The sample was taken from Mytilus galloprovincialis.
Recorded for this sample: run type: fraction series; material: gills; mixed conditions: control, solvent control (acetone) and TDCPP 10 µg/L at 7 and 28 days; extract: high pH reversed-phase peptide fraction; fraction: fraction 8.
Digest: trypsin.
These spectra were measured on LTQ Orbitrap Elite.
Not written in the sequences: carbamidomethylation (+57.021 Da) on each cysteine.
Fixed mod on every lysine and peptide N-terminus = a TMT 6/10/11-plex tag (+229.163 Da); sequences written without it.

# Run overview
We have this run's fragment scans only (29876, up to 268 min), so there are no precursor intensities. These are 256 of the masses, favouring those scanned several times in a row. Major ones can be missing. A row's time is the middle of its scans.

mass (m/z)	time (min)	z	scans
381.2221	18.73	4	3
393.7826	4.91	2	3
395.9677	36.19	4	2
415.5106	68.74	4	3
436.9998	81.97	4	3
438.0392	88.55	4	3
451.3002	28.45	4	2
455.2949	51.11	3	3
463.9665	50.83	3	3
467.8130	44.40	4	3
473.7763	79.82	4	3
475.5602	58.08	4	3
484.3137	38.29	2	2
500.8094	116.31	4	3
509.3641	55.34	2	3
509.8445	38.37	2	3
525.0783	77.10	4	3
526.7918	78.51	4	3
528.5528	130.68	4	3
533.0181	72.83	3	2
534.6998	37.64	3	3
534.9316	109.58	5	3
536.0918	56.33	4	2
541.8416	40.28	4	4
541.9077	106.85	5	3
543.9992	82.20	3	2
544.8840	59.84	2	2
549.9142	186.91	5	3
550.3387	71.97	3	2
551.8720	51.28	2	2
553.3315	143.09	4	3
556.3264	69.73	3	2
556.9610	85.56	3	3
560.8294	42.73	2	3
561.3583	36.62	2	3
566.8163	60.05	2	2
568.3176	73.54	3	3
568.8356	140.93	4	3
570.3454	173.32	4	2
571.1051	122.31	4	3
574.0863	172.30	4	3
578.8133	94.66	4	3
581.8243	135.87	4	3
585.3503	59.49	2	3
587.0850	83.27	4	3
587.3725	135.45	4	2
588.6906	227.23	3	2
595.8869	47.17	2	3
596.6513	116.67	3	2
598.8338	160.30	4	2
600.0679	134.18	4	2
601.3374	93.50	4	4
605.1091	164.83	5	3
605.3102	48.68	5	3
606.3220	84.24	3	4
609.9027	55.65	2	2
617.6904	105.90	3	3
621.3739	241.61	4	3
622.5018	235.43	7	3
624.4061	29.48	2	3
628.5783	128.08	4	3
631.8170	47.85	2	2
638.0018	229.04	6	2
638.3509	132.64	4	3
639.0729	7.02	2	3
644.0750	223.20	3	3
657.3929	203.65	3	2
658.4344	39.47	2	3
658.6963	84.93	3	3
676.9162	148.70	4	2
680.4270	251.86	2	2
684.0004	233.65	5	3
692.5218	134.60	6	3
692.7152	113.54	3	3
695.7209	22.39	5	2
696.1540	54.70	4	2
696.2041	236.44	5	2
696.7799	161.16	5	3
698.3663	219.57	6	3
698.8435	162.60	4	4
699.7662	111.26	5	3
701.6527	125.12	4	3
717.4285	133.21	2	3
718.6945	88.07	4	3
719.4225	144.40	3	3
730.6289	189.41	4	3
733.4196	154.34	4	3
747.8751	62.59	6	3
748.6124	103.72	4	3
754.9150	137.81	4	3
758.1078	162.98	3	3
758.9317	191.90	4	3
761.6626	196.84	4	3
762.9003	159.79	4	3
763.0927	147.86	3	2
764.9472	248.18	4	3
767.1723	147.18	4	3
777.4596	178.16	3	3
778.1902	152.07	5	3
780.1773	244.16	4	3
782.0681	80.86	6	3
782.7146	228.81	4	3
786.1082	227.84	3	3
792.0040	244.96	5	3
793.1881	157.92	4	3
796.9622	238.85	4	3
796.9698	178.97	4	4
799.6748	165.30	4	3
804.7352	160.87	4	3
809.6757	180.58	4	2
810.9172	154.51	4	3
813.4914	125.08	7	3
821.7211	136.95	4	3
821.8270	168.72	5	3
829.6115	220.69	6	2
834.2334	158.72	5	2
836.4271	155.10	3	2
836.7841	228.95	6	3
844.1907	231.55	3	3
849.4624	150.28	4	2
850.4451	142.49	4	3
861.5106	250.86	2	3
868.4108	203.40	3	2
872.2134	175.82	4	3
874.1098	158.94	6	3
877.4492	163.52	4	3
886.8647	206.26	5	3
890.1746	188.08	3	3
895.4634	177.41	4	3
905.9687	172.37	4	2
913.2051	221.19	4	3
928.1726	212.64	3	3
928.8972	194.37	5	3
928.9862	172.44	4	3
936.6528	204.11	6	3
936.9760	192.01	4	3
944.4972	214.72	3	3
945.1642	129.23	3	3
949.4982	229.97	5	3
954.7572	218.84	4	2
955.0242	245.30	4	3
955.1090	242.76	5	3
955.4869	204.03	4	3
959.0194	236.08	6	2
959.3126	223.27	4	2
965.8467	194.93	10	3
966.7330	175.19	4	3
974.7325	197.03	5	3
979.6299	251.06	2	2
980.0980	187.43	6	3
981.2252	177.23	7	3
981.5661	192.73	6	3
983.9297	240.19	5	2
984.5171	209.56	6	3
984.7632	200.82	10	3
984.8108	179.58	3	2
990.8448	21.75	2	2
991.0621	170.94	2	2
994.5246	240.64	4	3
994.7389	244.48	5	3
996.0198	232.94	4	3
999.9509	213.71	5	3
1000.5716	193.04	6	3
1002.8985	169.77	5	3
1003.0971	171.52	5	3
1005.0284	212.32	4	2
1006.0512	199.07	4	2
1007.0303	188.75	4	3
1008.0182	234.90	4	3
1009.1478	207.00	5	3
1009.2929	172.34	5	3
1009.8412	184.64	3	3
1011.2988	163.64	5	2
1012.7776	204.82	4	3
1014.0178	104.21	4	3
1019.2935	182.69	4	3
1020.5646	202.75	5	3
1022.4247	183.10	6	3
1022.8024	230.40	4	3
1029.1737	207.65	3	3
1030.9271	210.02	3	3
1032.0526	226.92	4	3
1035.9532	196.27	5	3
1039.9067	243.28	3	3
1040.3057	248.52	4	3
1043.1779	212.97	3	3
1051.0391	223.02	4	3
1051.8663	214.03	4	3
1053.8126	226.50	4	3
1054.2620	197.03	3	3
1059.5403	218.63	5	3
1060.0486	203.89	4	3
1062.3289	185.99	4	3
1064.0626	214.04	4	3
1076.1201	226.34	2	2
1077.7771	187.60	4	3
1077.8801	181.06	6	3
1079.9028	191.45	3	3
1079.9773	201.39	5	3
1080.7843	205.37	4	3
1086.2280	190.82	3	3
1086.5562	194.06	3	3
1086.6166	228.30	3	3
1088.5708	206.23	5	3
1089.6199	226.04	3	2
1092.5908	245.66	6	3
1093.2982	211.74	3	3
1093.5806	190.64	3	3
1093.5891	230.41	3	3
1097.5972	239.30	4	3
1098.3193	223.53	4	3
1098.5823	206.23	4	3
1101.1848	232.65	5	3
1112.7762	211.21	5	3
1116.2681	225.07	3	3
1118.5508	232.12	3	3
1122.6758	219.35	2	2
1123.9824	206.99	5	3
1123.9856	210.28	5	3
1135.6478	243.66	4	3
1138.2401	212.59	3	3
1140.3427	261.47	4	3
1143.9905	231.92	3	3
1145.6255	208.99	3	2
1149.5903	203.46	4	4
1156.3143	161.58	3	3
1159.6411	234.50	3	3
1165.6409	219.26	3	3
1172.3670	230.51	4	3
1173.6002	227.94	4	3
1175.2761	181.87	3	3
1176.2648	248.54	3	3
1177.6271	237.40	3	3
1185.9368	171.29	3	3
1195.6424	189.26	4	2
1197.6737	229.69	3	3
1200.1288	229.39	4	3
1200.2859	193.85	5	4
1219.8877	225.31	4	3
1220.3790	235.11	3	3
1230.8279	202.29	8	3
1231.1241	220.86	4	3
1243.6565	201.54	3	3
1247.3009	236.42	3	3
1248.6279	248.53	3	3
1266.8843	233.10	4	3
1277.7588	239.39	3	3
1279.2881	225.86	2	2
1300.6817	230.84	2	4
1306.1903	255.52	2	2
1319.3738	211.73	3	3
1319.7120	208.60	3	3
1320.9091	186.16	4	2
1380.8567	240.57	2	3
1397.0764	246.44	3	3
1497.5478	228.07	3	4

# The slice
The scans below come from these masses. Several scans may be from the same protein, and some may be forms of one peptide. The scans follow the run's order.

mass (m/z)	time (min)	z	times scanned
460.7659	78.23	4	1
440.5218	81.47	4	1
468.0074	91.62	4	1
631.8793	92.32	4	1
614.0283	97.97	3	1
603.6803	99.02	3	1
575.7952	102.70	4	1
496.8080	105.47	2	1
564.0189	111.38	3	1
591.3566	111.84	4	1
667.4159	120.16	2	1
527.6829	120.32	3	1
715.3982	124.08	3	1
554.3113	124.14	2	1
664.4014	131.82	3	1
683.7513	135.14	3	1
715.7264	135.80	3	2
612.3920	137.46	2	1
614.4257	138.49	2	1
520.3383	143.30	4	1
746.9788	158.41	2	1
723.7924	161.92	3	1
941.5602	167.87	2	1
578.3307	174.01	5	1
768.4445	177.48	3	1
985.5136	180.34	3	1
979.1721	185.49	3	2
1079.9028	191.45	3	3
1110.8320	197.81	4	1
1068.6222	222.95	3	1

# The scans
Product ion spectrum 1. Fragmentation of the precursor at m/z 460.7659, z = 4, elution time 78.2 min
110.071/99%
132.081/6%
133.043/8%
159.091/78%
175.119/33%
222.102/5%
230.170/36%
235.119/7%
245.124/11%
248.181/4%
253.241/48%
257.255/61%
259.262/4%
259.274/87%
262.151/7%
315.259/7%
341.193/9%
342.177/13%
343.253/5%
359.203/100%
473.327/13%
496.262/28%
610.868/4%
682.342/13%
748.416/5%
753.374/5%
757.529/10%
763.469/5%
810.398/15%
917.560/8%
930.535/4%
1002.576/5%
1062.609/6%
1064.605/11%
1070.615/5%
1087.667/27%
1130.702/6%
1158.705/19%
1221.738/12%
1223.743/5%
Proposed peptide: KVACIGAWHPSR - confident
From: Large subunit ribosomal protein L3e (MGAL_10B086701, A0A8B6D622)
Marked peaks: y_3 (359.203), Imm-H (110.071), Imm-W (159.091), intact tag (230.170), y_1 (175.119), y_4 (496.262), b_6 (1087.667), b_7 (1158.705), y_7 (810.398), y_3-NH3 (342.177), y_5 (682.342), y_2-NH3 (245.124), b_3 (757.529), y_3-H2O (341.193), b_4 (917.560), Imm-C(cam) (133.043), y_2 (262.151), internal-HP (235.119), a_7 (1130.702), y_6 (753.374)

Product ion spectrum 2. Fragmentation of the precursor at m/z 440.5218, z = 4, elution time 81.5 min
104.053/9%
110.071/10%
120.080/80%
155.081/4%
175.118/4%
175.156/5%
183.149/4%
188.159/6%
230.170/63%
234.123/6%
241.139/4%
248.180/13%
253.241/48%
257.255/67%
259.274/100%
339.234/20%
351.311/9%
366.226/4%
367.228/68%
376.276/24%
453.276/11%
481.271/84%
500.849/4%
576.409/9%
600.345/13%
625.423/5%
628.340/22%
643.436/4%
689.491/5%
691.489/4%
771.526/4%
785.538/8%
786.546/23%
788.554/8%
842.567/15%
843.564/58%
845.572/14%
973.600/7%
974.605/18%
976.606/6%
Proposed peptide: HNFMGPLKK - confident
From: Large subunit ribosomal protein L3e (MGAL_10B086701, A0A8B6D622)
Marked peaks: b_2 (481.271), Imm-F (120.080), b_1 (367.228), intact tag (230.170), y_1 (376.276), b_3 (628.340), a_1 (339.234), a_3 (600.345), a_2 (453.276), Imm-H (110.071), Imm-M (104.053), internal-GPLK (625.423), y_5²⁺ (500.849), internal-GP (155.081), b_2²⁺ (241.139)

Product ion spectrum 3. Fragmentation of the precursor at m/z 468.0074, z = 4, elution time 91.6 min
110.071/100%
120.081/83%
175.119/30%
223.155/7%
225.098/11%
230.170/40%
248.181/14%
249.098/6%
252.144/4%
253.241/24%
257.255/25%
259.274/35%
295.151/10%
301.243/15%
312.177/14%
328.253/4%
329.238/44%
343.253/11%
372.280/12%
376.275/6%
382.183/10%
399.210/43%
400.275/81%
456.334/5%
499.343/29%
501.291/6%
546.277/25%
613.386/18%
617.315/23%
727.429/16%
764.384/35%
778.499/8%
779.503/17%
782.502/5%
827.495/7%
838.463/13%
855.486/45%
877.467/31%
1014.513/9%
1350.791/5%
Proposed peptide: VAVNNQHLFAFSHR - confident
From: Galectin (A0A0C5Q4G0)
Marked peaks: Imm-H (110.071), Imm-F (120.081), b_2 (400.275), b_6 (855.486), b_1 (329.238), y_3 (399.210), intact tag (230.170), y_6 (764.384), y_7 (877.467), y_1 (175.119), b_3 (499.343), y_4 (546.277), y_5 (617.315), b_4 (613.386), b_5 (727.429), a_1 (301.243), y_2 (312.177), b_6-NH3 (838.463), a_2 (372.280), internal-SH (225.098), y_2-NH3 (295.151), y_3-NH3 (382.183), a_6 (827.495)

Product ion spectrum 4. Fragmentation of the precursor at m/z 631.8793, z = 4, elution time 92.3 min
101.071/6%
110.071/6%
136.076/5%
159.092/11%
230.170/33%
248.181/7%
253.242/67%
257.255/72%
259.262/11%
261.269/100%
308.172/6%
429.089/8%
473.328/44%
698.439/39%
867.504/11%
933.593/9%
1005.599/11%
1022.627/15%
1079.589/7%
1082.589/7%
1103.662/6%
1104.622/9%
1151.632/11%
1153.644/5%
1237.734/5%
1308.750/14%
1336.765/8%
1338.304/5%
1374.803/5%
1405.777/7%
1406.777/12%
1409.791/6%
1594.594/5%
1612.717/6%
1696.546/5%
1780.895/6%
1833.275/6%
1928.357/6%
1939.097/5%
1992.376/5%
Proposed peptide: KTSWAAIASQPARPQPK - fairly confident
From: YTH domain-containing family protein (MGAL_10B069237, A0A8B6H3F8)
Marked peaks: y_2 (473.328), y_4 (698.439), intact tag (230.170), y_7 (1022.627), y_10 (1308.750), Imm-W (159.092), y_7-NH3 (1005.599), Imm-Q (101.071), b_6 (1103.662), y_9 (1237.734), b_9 (1374.803)

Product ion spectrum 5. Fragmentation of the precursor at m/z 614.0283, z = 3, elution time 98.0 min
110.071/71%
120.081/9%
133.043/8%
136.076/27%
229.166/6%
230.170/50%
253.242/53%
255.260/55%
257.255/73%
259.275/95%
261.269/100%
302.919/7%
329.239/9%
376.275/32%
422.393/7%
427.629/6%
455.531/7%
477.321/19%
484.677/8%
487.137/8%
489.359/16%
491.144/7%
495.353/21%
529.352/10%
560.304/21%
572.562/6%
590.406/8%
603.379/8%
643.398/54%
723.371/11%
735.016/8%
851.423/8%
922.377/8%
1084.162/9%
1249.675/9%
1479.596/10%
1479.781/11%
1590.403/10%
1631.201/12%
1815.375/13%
Proposed peptide: VLSNHNLNEITK - leaning
From: AP-1 complex subunit gamma (MGAL_10B047065, A0A8B6BJ79), if the peptide is right
Marked peaks: Imm-H (110.071), b_4 (643.398), intact tag (230.170), y_1 (376.275), y_2 (477.321), b_3 (529.352), b_1 (329.239), y_3 (590.406)

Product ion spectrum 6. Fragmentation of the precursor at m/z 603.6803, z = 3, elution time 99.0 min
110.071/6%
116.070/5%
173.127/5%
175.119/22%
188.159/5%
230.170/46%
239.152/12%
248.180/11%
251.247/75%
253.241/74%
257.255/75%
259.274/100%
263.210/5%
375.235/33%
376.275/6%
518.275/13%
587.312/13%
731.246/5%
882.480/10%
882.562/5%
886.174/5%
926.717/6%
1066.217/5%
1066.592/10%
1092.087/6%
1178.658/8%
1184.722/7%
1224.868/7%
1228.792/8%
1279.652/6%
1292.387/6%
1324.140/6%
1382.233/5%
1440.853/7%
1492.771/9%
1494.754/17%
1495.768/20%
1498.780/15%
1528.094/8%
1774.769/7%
Proposed peptide: SSNISFKPDSLR - fairly confident
From: Tektin (MGAL_10B039022, A0A8B6CY60)
Marked peaks: intact tag (230.170), y_3 (375.235), y_1 (175.119), b_3 (518.275), y_5 (587.312), y_8 (1178.658)

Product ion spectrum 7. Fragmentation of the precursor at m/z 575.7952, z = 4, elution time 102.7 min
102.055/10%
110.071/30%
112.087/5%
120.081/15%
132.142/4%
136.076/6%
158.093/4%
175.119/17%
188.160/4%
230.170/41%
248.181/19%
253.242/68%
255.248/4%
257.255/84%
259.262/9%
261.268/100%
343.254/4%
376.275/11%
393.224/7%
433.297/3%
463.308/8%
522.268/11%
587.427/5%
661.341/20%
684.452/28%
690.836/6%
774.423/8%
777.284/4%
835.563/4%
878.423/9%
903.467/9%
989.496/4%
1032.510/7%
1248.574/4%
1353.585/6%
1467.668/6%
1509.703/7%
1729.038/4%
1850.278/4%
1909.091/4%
Proposed peptide: MKDSDSEEEIREAFR - fairly confident
From: a variant or close relative of Sulfhydryl light chain (MGAL_10B062531, A0A8B6FVU8)
Marked peaks: intact tag (230.170), y_5-NH3 (661.341), y_1 (175.119), Imm-F (120.081), y_4 (522.268), Imm-E (102.055), y_7-NH3 (903.467), y_6-NH3 (774.423), b_9 (1509.703), y_8-NH3 (1032.510), y_3 (393.224), y_12 (1467.668), b_8²⁺ (690.836), Imm-R-NH3 (112.087), y_1-NH3 (158.093), y_10-NH3 (1248.574)

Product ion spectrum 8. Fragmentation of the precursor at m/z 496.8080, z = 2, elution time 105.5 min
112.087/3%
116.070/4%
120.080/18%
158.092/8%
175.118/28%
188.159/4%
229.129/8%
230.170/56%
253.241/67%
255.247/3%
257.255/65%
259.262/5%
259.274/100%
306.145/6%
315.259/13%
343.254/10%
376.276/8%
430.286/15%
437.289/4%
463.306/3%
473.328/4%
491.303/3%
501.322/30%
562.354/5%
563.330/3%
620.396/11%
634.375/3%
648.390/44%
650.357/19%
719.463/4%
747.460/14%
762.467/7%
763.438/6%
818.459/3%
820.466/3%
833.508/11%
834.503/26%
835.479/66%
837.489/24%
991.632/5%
Proposed peptide: LSAFVAR - fairly confident
From: glutathione transferase (MGAL_10B052408, A0A8B6CC47)
Marked peaks: intact tag (230.170), b_4 (648.390), b_3 (501.322), y_1 (175.118), y_6 (650.357), Imm-F (120.080), b_2 (430.286), b_5 (747.460), a_1 (315.259), a_4 (620.396), b_1 (343.254), y_1-NH3 (158.092), y_2-NH3 (229.129), internal-SAF (306.145), a_3 (473.328), a_5 (719.463), Imm-R-NH3 (112.087), y_5 (563.330)

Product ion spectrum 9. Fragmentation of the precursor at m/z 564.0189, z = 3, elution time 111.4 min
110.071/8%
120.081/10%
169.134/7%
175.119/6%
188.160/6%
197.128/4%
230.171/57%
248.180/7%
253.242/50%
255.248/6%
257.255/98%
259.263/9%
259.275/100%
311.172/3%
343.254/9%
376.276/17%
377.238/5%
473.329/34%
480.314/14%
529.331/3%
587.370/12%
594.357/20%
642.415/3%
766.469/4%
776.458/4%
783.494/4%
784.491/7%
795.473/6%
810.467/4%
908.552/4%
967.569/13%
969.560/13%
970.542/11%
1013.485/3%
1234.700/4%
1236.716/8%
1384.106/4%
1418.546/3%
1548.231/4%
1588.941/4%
Proposed peptide: LHNISLPVNPK - confident
From: Argininosuccinate synthase (MGAL_10B048083, A0A8B6HSX4)
Marked peaks: intact tag (230.171), y_2 (473.329), b_3 (594.357), y_1 (376.276), b_2 (480.314), y_3 (587.370), b_1 (343.254), Imm-H (110.071), b_5-H2O (776.458), y_5 (783.494), y_5-NH3 (766.469), internal-PVN (311.172)

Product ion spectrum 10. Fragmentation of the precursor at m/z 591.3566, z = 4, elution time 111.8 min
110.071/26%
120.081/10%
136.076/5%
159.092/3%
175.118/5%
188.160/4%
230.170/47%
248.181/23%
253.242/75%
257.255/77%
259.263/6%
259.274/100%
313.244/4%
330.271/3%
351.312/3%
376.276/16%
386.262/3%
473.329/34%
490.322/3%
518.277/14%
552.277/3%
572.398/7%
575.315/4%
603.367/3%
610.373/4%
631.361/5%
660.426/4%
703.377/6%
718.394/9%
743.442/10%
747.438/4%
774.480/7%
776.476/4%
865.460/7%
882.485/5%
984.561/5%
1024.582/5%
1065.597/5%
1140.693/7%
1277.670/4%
Proposed peptide: SSNISFKPDSLRVPK - confident
From: Tektin (MGAL_10B039022, A0A8B6CY60)
Marked peaks: intact tag (230.170), y_2 (473.329), y_1 (376.276), b_3 (518.277), Imm-F (120.081), b_5 (718.394), y_3 (572.398), y_8 (1140.693), b_6 (865.460), b_4 (631.361), a_4 (603.367)

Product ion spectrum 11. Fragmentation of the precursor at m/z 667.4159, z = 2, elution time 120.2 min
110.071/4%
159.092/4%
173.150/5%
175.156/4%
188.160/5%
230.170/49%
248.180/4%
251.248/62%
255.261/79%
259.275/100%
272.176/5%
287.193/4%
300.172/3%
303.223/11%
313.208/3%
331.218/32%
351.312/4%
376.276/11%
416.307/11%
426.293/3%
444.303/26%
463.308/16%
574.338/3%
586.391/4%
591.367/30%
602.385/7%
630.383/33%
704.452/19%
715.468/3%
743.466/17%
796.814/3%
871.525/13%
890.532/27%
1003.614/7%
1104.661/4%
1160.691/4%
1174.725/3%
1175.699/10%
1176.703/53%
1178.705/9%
Proposed peptide: TIWIQSK - confident
From: Dynein intermediate chain 2, axonemal (MGAL_10B003073, A0A8B6HJV7)
Marked peaks: intact tag (230.170), b_3 (630.383), b_1 (331.218), y_3 (591.367), y_5 (890.532), b_2 (444.303), y_4 (704.452), b_4 (743.466), y_2 (463.308), b_5 (871.525), a_1 (303.223), y_1 (376.276), a_2 (416.307), y_6 (1003.614), a_3 (602.385), Imm-W (159.092), a_4 (715.468), b_2-H2O (426.293), y_3-NH3 (574.338)

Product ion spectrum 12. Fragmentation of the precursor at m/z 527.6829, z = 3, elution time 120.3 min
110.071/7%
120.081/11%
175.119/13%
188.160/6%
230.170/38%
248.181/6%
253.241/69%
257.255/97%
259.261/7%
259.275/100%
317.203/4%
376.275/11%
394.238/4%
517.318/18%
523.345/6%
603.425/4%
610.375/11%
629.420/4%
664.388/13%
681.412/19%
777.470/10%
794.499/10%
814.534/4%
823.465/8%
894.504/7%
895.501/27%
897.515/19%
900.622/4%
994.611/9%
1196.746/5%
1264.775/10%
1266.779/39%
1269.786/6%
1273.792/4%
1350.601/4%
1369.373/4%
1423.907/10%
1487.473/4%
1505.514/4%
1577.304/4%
Proposed peptide: KSLLASFK - confident
From: Large subunit ribosomal protein L3e (MGAL_10B086701, A0A8B6D622)
Marked peaks: intact tag (230.170), y_4 (681.412), y_4-NH3 (664.388), y_1 (376.275), y_3 (610.375), Imm-F (120.081), y_5 (794.499), y_5-NH3 (777.470), y_7 (994.611), y_2 (523.345), b_4 (900.622)

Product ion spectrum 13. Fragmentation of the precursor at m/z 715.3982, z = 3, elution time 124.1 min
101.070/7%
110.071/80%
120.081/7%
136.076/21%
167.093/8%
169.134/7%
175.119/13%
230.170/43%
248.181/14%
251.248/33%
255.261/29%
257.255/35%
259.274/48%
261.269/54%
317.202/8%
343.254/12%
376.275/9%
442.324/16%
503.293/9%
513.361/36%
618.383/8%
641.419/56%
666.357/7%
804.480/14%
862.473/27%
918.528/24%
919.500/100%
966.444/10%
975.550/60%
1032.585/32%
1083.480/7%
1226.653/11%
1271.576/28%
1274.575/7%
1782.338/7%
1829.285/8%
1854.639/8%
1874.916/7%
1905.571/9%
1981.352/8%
Proposed peptide: IVAQYNGHLGPVYSLQR - confident
From: Dynein intermediate chain 2, axonemal (MGAL_10B003073, A0A8B6HJV7)
Marked peaks: y_8 (919.500), Imm-H (110.071), b_7 (975.550), b_4 (641.419), intact tag (230.170), b_3 (513.361), y_9 (1032.585), y_7 (862.473), b_6 (918.528), Imm-Y (136.076), b_2 (442.324), b_5 (804.480), y_1 (175.119), b_1 (343.254), y_11 (1226.653), y_4 (503.293), Imm-Q (101.070), y_5 (666.357)

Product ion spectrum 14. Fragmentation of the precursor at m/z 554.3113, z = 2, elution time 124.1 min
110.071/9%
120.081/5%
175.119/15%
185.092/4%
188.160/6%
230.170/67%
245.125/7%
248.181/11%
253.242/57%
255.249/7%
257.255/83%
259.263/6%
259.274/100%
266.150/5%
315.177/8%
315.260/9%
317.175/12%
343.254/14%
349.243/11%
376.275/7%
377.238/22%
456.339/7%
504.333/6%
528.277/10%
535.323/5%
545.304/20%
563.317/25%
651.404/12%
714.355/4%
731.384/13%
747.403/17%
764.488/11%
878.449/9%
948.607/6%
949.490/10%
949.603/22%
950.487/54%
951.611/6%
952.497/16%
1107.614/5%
Proposed peptide: FWPSVSR - confident
From: Glycine cleavage system P protein (MGAL_10B068987, A0A8B6EPE6)
Marked peaks: intact tag (230.170), b_2 (563.317), b_1 (377.238), y_5 (545.304), b_4 (747.403), y_1 (175.119), y_6 (731.384), a_1 (349.243), y_5-NH3 (528.277), y_2-NH3 (245.125), a_2 (535.323), Imm-F (120.081), parent (1107.614), y_6-NH3 (714.355)

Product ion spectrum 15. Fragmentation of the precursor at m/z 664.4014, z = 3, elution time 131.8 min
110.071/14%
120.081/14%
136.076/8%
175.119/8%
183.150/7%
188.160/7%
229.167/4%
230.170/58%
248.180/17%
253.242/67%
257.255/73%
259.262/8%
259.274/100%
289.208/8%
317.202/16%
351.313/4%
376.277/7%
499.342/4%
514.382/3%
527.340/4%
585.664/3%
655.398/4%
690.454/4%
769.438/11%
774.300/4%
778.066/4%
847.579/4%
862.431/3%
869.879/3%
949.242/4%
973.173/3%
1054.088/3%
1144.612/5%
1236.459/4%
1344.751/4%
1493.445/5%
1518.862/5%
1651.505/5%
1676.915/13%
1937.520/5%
Proposed peptide: SPIQNFLDKNK - fairly confident
From: Methylmalonyl-CoA epimerase, mitochondrial (MGAL_10B055884, A0A8B6GJD7)
Marked peaks: intact tag (230.170), b_1 (317.202), Imm-F (120.081), b_5 (769.438), a_1 (289.208), y_1 (376.277), b_8 (1144.612), y_3 (847.579), b_4 (655.398), b_3 (527.340), a_3 (499.342)

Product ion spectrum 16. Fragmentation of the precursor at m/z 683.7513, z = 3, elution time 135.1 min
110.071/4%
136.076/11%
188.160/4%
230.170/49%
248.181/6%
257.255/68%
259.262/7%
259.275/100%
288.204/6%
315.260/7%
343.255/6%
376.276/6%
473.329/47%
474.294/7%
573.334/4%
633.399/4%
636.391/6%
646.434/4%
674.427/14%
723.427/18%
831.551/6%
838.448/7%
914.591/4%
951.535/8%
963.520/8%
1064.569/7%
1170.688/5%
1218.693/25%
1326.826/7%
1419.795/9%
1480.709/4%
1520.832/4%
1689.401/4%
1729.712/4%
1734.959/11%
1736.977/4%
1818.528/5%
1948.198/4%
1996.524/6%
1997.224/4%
Proposed peptide: IMKPGILDSYPK - confident
From: glutathione transferase (MGAL_10B052408, A0A8B6CC47)
Marked peaks: intact tag (230.170), y_2 (473.329), y_9 (1218.693), y_4 (723.427), Imm-Y (136.076), y_6 (951.535), b_2 (474.294), y_5 (838.448), b_8 (1326.826), a_1 (315.260), b_1 (343.255), y_1 (376.276), y_3 (636.391), b_3 (831.551)

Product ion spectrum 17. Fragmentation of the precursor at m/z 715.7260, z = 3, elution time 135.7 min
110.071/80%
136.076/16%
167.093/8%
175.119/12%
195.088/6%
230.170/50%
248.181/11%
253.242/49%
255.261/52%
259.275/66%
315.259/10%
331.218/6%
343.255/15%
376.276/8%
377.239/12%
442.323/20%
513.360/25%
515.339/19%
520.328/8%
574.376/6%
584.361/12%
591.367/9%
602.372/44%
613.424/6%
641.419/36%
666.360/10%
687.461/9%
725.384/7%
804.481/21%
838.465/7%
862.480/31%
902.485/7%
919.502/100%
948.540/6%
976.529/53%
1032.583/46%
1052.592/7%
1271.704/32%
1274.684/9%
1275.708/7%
Compared with scan 13, this peptide measures about 0.98 Da heavier. The peaks in common include that scan's b_2, b_3, b_4, b_5, y_1, y_5, y_7 and y_9. Shifted by that mass: that scan's b_6 to 919.502, b_7 to 976.529.
Proposed peptide: IVAQYN(+0.98)GHLGPVYSLQR - fairly confident
From: Dynein intermediate chain 2, axonemal (MGAL_10B003073, A0A8B6HJV7)
Marked peaks: b_6 (919.502), Imm-H (110.071), b_7 (976.529), intact tag (230.170), y_9 (1032.583), b_4 (641.419), y_7 (862.480), b_3 (513.360), b_5 (804.481), b_2 (442.323), Imm-Y (136.076), b_1 (343.255), y_1 (175.119), a_1 (315.259), y_5 (666.360), internal-GH-CO (167.093), b_6-NH3 (902.485), a_4 (613.424), a_7 (948.540), internal-GH (195.088)

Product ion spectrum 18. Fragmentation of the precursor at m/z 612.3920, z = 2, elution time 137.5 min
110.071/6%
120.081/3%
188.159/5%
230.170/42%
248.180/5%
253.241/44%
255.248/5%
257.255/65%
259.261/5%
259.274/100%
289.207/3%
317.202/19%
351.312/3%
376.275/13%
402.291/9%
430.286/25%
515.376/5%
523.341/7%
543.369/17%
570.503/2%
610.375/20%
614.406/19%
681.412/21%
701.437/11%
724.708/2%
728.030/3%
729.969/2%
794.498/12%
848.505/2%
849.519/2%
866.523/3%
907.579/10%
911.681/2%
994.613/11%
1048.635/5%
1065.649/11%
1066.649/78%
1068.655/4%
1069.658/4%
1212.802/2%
Against scan 12, this peptide measures about 357.26 Da lighter. Recurring here: scan 12's y_1, y_2, y_3, y_4 and y_5. Moved by the same mass: that scan's b_4 to 543.369 (b_3 here).
Proposed peptide: SLLASFK - confident
From: Large subunit ribosomal protein L3e (MGAL_10B086701, A0A8B6D622)
Marked peaks: intact tag (230.170), b_2 (430.286), y_4 (681.412), y_3 (610.375), b_4 (614.406), b_1 (317.202), b_3 (543.369), y_1 (376.275), y_5 (794.498), b_5 (701.437), y_6 (907.579), a_2 (402.291), y_2 (523.341), a_3 (515.376), a_1 (289.207), Imm-F (120.081), b_6 (848.505)

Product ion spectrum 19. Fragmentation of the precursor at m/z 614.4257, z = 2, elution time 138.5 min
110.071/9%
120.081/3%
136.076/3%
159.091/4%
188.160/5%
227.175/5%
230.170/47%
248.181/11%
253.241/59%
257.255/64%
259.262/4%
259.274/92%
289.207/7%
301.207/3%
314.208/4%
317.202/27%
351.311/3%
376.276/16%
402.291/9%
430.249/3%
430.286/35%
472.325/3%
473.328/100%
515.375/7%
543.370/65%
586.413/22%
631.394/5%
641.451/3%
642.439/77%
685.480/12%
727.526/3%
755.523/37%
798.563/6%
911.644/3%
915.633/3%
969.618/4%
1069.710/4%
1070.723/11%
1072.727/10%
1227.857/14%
Proposed peptide: SLLVIPK - confident
From: T-complex protein 1 subunit alpha (MGAL_10B085441, A0A8B6DIG2)
Marked peaks: y_2 (473.328), b_4 (642.439), b_3 (543.370), intact tag (230.170), b_5 (755.523), b_2 (430.286), b_1 (317.202), y_3 (586.413), y_1 (376.276), y_4 (685.480), a_2 (402.291), a_1 (289.207), a_3 (515.375), y_5 (798.563), internal-LL (227.175), y_6 (911.644), a_5 (727.526)

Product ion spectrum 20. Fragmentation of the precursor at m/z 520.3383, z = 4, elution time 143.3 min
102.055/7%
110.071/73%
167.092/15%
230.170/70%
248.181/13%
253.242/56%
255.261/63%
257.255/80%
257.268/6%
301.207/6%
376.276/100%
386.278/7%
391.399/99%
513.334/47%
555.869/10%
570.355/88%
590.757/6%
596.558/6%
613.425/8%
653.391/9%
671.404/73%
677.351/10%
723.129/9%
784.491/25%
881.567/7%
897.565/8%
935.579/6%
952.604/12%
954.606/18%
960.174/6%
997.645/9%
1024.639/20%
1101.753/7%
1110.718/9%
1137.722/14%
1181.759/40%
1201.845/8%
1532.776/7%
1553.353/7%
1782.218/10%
Proposed peptide: AIKPLEALLTGHK - confident
From: Uncharacterized protein (MGAL_10B092275B, A0A8B6CLZ5)
Marked peaks: y_1 (376.276), y_3 (570.355), y_4 (671.404), Imm-H (110.071), intact tag (230.170), y_2 (513.334), b_7 (1181.759), y_5 (784.491), b_6²⁺ (555.869), y_4-H2O (653.391), b_6 (1110.718), y_6 (897.565), Imm-E (102.055), b_3²⁺ (386.278), b_1 (301.207)

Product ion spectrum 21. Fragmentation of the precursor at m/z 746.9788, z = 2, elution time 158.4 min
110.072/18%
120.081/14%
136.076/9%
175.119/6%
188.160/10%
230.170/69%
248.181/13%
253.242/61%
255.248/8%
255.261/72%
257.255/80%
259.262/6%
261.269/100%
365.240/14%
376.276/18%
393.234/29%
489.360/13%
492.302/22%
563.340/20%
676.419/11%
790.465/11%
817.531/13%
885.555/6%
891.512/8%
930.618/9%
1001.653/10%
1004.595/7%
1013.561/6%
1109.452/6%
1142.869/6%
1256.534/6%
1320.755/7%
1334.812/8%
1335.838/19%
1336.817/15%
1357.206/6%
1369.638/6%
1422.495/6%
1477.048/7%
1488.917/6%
Proposed peptide: YVALNTLLK - confident
From: AP-1 complex subunit gamma (MGAL_10B047065, A0A8B6BJ79)
Marked peaks: intact tag (230.170), b_1 (393.234), b_2 (492.302), b_3 (563.340), y_1 (376.276), a_1 (365.240), y_2 (489.360), y_5 (817.531), b_4 (676.419), b_5 (790.465), y_7 (1001.653), Imm-Y (136.076), y_6 (930.618), b_6 (891.512), b_7 (1004.595)

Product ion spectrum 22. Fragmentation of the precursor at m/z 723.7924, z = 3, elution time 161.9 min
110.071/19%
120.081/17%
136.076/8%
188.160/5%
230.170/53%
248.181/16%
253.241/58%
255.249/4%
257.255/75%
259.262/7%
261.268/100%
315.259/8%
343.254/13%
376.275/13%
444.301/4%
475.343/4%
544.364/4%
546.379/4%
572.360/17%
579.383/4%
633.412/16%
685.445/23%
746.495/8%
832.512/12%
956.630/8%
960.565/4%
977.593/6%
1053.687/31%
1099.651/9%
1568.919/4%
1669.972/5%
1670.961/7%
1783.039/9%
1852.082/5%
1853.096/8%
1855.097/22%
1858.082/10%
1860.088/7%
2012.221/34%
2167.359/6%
Proposed peptide: LTGALFQRPPLISAVK - confident
From: Uncharacterized protein (MGAL_10B092275B, A0A8B6CLZ5)
Marked peaks: intact tag (230.170), y_8 (1053.687), b_5 (685.445), Imm-F (120.081), b_4 (572.360), y_4 (633.412), b_1 (343.254), y_1 (376.275), b_6 (832.512), b_8-NH3 (1099.651), y_5 (746.495), y_7 (956.630), a_1 (315.259), y_2 (475.343), b_2 (444.301), y_3 (546.379), a_4 (544.364), b_7 (960.565)

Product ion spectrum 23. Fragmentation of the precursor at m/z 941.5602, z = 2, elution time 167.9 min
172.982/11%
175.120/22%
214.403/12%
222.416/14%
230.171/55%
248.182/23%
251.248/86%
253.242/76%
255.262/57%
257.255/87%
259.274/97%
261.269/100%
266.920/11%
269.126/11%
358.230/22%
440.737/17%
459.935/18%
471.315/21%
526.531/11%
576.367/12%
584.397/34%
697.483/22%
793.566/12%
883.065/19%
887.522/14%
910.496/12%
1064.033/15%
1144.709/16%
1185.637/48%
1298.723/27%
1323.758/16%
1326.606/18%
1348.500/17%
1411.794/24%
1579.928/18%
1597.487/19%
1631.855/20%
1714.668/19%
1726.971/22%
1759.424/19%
Proposed peptide: QLLLPGNPQGTFLVR - fairly confident
From: Tyrosine-protein kinase (MGAL_10B062875, A0A8B6HGT8)
Marked peaks: intact tag (230.171), y_11 (1185.637), b_3 (584.397), y_12 (1298.723), y_13 (1411.794), b_4 (697.483), b_1 (358.230), y_1 (175.120), b_2 (471.315)

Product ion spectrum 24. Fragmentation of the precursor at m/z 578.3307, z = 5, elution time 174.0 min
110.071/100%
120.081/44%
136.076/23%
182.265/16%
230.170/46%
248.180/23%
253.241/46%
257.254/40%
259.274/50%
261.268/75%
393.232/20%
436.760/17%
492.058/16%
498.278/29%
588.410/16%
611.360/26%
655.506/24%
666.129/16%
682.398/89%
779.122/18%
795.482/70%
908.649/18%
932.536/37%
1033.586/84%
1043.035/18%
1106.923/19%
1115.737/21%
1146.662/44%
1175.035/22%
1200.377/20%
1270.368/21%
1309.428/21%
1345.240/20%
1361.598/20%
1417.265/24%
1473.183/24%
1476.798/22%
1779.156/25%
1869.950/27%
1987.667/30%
Proposed peptide: YYKDLINPEFLTHLALVHSR - fairly confident
From: glutamate synthase (ferredoxin) (MGAL_10B086331, A0A8B6E3G0)
Marked peaks: Imm-H (110.071), y_6 (682.398), y_9 (1033.586), y_7 (795.482), intact tag (230.170), y_10 (1146.662), Imm-F (120.081), y_8 (932.536), y_4 (498.278), y_5 (611.360), Imm-Y (136.076), b_1 (393.232)

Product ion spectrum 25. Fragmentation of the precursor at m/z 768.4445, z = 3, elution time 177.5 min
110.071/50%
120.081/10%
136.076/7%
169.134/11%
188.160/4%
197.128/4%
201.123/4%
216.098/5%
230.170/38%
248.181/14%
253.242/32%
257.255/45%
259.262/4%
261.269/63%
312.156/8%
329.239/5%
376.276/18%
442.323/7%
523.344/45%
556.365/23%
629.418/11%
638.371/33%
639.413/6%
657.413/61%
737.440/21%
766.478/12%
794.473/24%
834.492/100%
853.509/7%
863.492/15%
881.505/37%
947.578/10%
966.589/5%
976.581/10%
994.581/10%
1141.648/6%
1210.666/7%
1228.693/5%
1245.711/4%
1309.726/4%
Proposed peptide: VLNTHSLFSQLPVDFK - confident
From: Sulfotransferase domain-containing protein (MGAL_10B039378, A0A8B6GB56)
Marked peaks: y_5 (834.492), b_4 (657.413), Imm-H (110.071), y_2 (523.344), intact tag (230.170), b_6 (881.505), y_3 (638.371), b_5 (794.473), b_3 (556.365), y_4 (737.440), y_1 (376.276), b_6-H2O (863.492), a_5 (766.478), a_4 (629.418), internal-PV-CO (169.134), Imm-F (120.081), b_7 (994.581), y_6 (947.578), b_7-H2O (976.581), internal-PVD (312.156), b_2 (442.323), a_6 (853.509), b_8 (1141.648), b_1 (329.239), a_7 (966.589), b_9 (1228.693), internal-NT (216.098), internal-PV (197.128), internal-SL (201.123), y_9 (1309.726)

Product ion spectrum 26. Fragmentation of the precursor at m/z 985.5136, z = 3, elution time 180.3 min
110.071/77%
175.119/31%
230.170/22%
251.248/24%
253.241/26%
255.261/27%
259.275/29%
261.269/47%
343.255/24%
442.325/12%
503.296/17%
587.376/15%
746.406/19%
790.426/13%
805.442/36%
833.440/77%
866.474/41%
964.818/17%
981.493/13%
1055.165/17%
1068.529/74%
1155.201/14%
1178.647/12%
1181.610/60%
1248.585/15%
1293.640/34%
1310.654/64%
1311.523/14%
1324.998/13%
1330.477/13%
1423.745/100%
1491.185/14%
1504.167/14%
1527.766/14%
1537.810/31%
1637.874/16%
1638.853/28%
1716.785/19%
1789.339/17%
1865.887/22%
Proposed peptide: LVSCGSHSGTTTLLELSDSLYSLQR picked at isotope +1 - confident
From: Dynein intermediate chain 2, axonemal (MGAL_10B003073, A0A8B6HJV7)
Marked peaks: y_12 (1423.745), Imm-H (110.071), b_6 (833.440), y_9 (1068.529), y_11 (1310.654), y_10 (1181.610), y_7 (866.474), a_6 (805.442), y_11-NH3 (1293.640), y_1 (175.119), b_1 (343.255), intact tag (230.170), b_5 (746.406), y_4 (503.296), y_14 (1637.874), y_8 (981.493), b_2 (442.325)

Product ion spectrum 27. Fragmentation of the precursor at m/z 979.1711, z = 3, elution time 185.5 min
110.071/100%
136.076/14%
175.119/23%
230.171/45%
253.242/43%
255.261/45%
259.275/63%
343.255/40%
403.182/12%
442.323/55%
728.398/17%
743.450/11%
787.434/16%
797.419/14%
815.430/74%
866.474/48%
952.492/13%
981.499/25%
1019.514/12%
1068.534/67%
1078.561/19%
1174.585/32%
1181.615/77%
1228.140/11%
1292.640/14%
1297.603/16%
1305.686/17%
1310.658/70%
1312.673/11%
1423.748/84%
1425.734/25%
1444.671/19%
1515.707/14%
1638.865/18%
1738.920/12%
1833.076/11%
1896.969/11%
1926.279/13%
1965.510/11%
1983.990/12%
Proposed peptide: LVS(-18.01)CGSHSGTTTLLELSDSLYSLQR - fairly confident
From: Dynein intermediate chain 2, axonemal (MGAL_10B003073, A0A8B6HJV7)
Marked peaks: Imm-H (110.071), y_12 (1423.748), y_10 (1181.615), b_6 (815.430), y_11 (1310.658), y_9 (1068.534), b_2 (442.323), y_7 (866.474), intact tag (230.171), b_1 (343.255), y_8 (981.499), y_1 (175.119), b_5 (728.398), a_6 (787.434), Imm-Y (136.076), y_11-H2O (1292.640), b_6-H2O (797.419), b_7 (952.492), y_15 (1738.920), internal-LSDS (403.182)

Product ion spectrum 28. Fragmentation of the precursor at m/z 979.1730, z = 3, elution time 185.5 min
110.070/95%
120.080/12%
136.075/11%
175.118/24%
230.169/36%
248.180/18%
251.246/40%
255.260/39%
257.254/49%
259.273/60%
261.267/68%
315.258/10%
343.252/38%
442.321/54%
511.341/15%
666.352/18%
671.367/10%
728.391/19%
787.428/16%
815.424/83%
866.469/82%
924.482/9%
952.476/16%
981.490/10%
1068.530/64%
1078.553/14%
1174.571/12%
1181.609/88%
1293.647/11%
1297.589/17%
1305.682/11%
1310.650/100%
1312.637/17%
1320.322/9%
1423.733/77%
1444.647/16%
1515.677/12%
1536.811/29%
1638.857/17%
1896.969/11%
Same precursor as scan 27 and at about the same time. The peaks in common include that scan's b_7, y_1, y_7, y_8, y_9, y_10, y_11 and y_12.
Proposed peptide: LVS(-18.01)CGSHSGTTTLLELSDSLYSLQR - fairly confident
From: Dynein intermediate chain 2, axonemal (MGAL_10B003073, A0A8B6HJV7)
Marked peaks: y_11 (1310.650), Imm-H (110.070), y_10 (1181.609), b_6 (815.424), y_7 (866.469), y_12 (1423.733), y_9 (1068.530), b_2 (442.321), b_1 (343.252), intact tag (230.169), y_13 (1536.811), y_1 (175.118), b_5 (728.391), y_5 (666.352), a_6 (787.428), b_7 (952.476), b_3 (511.341), y_17 (1896.969), Imm-Y (136.075), a_1 (315.258), y_8 (981.490), b_4 (671.367), a_7 (924.482)

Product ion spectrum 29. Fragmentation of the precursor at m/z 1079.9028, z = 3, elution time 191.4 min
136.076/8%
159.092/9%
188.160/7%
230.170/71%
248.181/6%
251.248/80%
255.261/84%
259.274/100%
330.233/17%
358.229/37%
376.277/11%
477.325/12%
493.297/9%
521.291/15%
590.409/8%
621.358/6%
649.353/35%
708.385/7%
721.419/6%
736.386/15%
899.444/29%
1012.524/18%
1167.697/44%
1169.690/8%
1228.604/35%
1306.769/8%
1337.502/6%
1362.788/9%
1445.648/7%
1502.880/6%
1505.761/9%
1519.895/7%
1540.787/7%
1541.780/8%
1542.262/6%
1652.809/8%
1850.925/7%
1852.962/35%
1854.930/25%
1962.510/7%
Proposed peptide: QYQSYLTDGCWSPVRPSVFFITK - confident
From: Dynein intermediate chain 2, axonemal (MGAL_10B003073, A0A8B6HJV7)
Marked peaks: intact tag (230.170), y_8 (1167.697), b_1 (358.229), b_8 (1228.604), b_3 (649.353), b_5 (899.444), b_6 (1012.524), a_1 (330.233), b_4 (736.386), b_2 (521.291), y_2 (477.325), y_1 (376.277), Imm-W (159.092), a_2 (493.297), y_9-NH3 (1306.769), Imm-Y (136.076), y_3 (590.409), y_11 (1519.895), b_10 (1445.648), a_4 (708.385), y_11-NH3 (1502.880), a_3 (621.358)

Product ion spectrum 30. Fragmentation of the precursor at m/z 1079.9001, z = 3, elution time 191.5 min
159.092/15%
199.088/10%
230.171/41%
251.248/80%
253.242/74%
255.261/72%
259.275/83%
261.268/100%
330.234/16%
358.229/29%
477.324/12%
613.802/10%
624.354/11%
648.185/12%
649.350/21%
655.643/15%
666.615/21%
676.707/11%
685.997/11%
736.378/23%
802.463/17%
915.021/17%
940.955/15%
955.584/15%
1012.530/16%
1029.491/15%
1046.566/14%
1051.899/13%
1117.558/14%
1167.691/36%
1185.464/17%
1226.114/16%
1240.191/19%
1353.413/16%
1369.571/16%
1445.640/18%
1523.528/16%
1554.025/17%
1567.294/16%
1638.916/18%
Same precursor as scan 29 and at about the same time. Recurring here: that scan's b_1, b_3, b_4, b_6, b_10, y_2 and y_8.
Proposed peptide: QYQSYLTDGCWSPVRPSVFFITK - fairly confident
From: Dynein intermediate chain 2, axonemal (MGAL_10B003073, A0A8B6HJV7)
Marked peaks: intact tag (230.171), y_8 (1167.691), b_1 (358.229), b_4 (736.378), b_3 (649.350), b_10 (1445.640), a_1 (330.234), b_6 (1012.530), Imm-W (159.092), y_2 (477.324)

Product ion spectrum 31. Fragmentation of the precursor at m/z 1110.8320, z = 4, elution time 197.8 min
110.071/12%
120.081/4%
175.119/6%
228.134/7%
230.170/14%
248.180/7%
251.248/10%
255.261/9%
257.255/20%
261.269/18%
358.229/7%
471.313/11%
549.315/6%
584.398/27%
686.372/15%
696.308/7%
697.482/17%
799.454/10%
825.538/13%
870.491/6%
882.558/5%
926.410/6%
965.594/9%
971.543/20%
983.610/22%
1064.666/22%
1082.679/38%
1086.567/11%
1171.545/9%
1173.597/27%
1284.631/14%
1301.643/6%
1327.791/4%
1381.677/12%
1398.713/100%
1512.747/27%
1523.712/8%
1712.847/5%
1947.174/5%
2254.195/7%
Proposed peptide: QIIIQGTVPFHENAFTINLMSGSSLNPQSDTALHFNIR - confident
From: Galectin (A0A0C5Q4G0)
Marked peaks: y_12 (1398.713), b_8 (1082.679), b_3 (584.398), y_13 (1512.747), y_10 (1173.597), b_7 (983.610), b_8-H2O (1064.666), y_8 (971.543), b_4 (697.482), y_5 (686.372), intact tag (230.170), y_11-NH3 (1284.631), b_5 (825.538), Imm-H (110.071), y_12-NH3 (1381.677), b_2 (471.313), y_9 (1086.567), y_6 (799.454), b_7-H2O (965.594), internal-PFHENA (696.308), internal-IN (228.134), b_1 (358.229), y_4 (549.315), y_7 (870.491), y_11 (1301.643), y_1 (175.119), y_15 (1712.847), b_6 (882.558), Imm-F (120.081)

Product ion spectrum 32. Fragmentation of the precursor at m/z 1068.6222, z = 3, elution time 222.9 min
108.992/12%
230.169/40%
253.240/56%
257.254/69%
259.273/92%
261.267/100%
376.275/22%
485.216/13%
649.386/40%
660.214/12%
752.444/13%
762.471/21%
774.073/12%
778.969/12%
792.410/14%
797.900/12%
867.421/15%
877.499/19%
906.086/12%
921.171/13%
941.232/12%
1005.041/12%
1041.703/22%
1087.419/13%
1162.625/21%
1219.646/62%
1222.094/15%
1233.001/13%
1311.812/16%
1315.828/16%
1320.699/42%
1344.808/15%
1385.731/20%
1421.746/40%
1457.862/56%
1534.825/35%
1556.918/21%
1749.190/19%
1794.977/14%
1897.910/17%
Proposed peptide: IDKILSSGANVILTTGGIDDLCLK - confident
From: T-complex protein 1 subunit alpha (MGAL_10B085441, A0A8B6DIG2)
Marked peaks: y_9 (1219.646), b_10 (1457.862), y_10 (1320.699), intact tag (230.169), y_11 (1421.746), y_3 (649.386), y_12 (1534.825), y_1 (376.275), b_5 (1041.703), y_4 (762.471), y_8 (1162.625), b_11 (1556.918), y_5 (877.499), b_11²⁺ (778.969)

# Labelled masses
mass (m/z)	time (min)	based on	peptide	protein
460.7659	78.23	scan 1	KVACIGAWHPSR	Large subunit ribosomal protein L3e (A0A8B6D622)
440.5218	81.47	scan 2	HNFMGPLKK	Large subunit ribosomal protein L3e (A0A8B6D622)
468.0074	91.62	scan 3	VAVNNQHLFAFSHR	Galectin (A0A0C5Q4G0)
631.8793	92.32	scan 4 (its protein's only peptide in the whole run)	KTSWAAIASQPARPQPK	YTH domain-containing family protein (A0A8B6H3F8) (rests on one peptide)
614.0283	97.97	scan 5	VLSNHNLNEITK (uncertain)	AP-1 complex subunit gamma (A0A8B6BJ79), if the peptide is right
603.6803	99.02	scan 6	SSNISFKPDSLR	Tektin (A0A8B6CY60)
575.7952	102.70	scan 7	MKDSDSEEEIREAFR	a variant or close relative of Sulfhydryl light chain (A0A8B6FVU8)
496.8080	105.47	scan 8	LSAFVAR	glutathione transferase (A0A8B6CC47)
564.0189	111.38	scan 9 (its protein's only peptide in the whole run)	LHNISLPVNPK	Argininosuccinate synthase (A0A8B6HSX4) (rests on one peptide)
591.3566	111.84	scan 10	SSNISFKPDSLRVPK	Tektin (A0A8B6CY60)
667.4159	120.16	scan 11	TIWIQSK	Dynein intermediate chain 2, axonemal (A0A8B6HJV7)
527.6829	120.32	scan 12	KSLLASFK	Large subunit ribosomal protein L3e (A0A8B6D622)
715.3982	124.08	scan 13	IVAQYNGHLGPVYSLQR	Dynein intermediate chain 2, axonemal (A0A8B6HJV7)
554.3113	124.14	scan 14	FWPSVSR	Glycine cleavage system P protein (A0A8B6EPE6)
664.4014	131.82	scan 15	SPIQNFLDKNK	Methylmalonyl-CoA epimerase, mitochondrial (A0A8B6GJD7)
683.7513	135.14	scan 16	IMKPGILDSYPK	glutathione transferase (A0A8B6CC47)
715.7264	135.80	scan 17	IVAQYN(+0.98)GHLGPVYSLQR	Dynein intermediate chain 2, axonemal (A0A8B6HJV7)
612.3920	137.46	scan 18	SLLASFK	Large subunit ribosomal protein L3e (A0A8B6D622)
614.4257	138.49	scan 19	SLLVIPK	T-complex protein 1 subunit alpha (A0A8B6DIG2)
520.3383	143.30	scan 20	AIKPLEALLTGHK	Uncharacterized protein (A0A8B6CLZ5)
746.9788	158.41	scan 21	YVALNTLLK	AP-1 complex subunit gamma (A0A8B6BJ79)
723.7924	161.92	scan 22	LTGALFQRPPLISAVK	Uncharacterized protein (A0A8B6CLZ5)
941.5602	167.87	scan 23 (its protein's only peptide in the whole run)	QLLLPGNPQGTFLVR	Tyrosine-protein kinase (A0A8B6HGT8) (rests on one peptide)
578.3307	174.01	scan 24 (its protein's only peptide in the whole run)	YYKDLINPEFLTHLALVHSR	glutamate synthase (ferredoxin) (A0A8B6E3G0) (rests on one peptide)
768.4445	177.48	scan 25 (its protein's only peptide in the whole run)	VLNTHSLFSQLPVDFK	Sulfotransferase domain-containing protein (A0A8B6GB56) (rests on one peptide)
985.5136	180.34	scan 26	LVSCGSHSGTTTLLELSDSLYSLQR picked at isotope +1	Dynein intermediate chain 2, axonemal (A0A8B6HJV7)
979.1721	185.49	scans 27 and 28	LVS(-18.01)CGSHSGTTTLLELSDSLYSLQR	Dynein intermediate chain 2, axonemal (A0A8B6HJV7)
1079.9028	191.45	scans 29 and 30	QYQSYLTDGCWSPVRPSVFFITK	Dynein intermediate chain 2, axonemal (A0A8B6HJV7)
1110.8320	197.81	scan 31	QIIIQGTVPFHENAFTINLMSGSSLNPQSDTALHFNIR	Galectin (A0A0C5Q4G0)
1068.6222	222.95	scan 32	IDKILSSGANVILTTGGIDDLCLK	T-complex protein 1 subunit alpha (A0A8B6DIG2)

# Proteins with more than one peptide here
- Scans 1, 2, 12 and 18: 4 peptides of Large subunit ribosomal protein L3e (MGAL_10B086701, A0A8B6D622). These scans cover residues 252-263, 351-358 and 388-396 of its 405 residues.
- Scans 3 and 31: 2 peptides of Galectin (A0A0C5Q4G0). These scans cover residues 27-64 and 321-334 of its 357 residues.
- Scans 6 and 10: 2 peptides of Tektin (MGAL_10B039022, A0A8B6CY60). These scans cover residues 195-209 of its 422 residues.
- Scans 8 and 16: 2 peptides of glutathione transferase (MGAL_10B052408, A0A8B6CC47). These scans cover residues 168-186 of its 215 residues.
- Scans 11, 13, 17, 26, 27, 28, 29 and 30: 4 peptides of Dynein intermediate chain 2, axonemal (MGAL_10B003073, A0A8B6HJV7). These scans cover residues 268-274, 355-371, 404-426 and 465-489 of its 614 residues.
- Scans 19 and 32: 2 peptides of T-complex protein 1 subunit alpha (MGAL_10B085441, A0A8B6DIG2). These scans cover residues 286-309 and 455-461 of its 566 residues.
- Scans 20 and 22: 2 peptides of Uncharacterized protein (MGAL_10B092275B, A0A8B6CLZ5). These scans cover residues 193-208 and 302-314 of its 530 residues.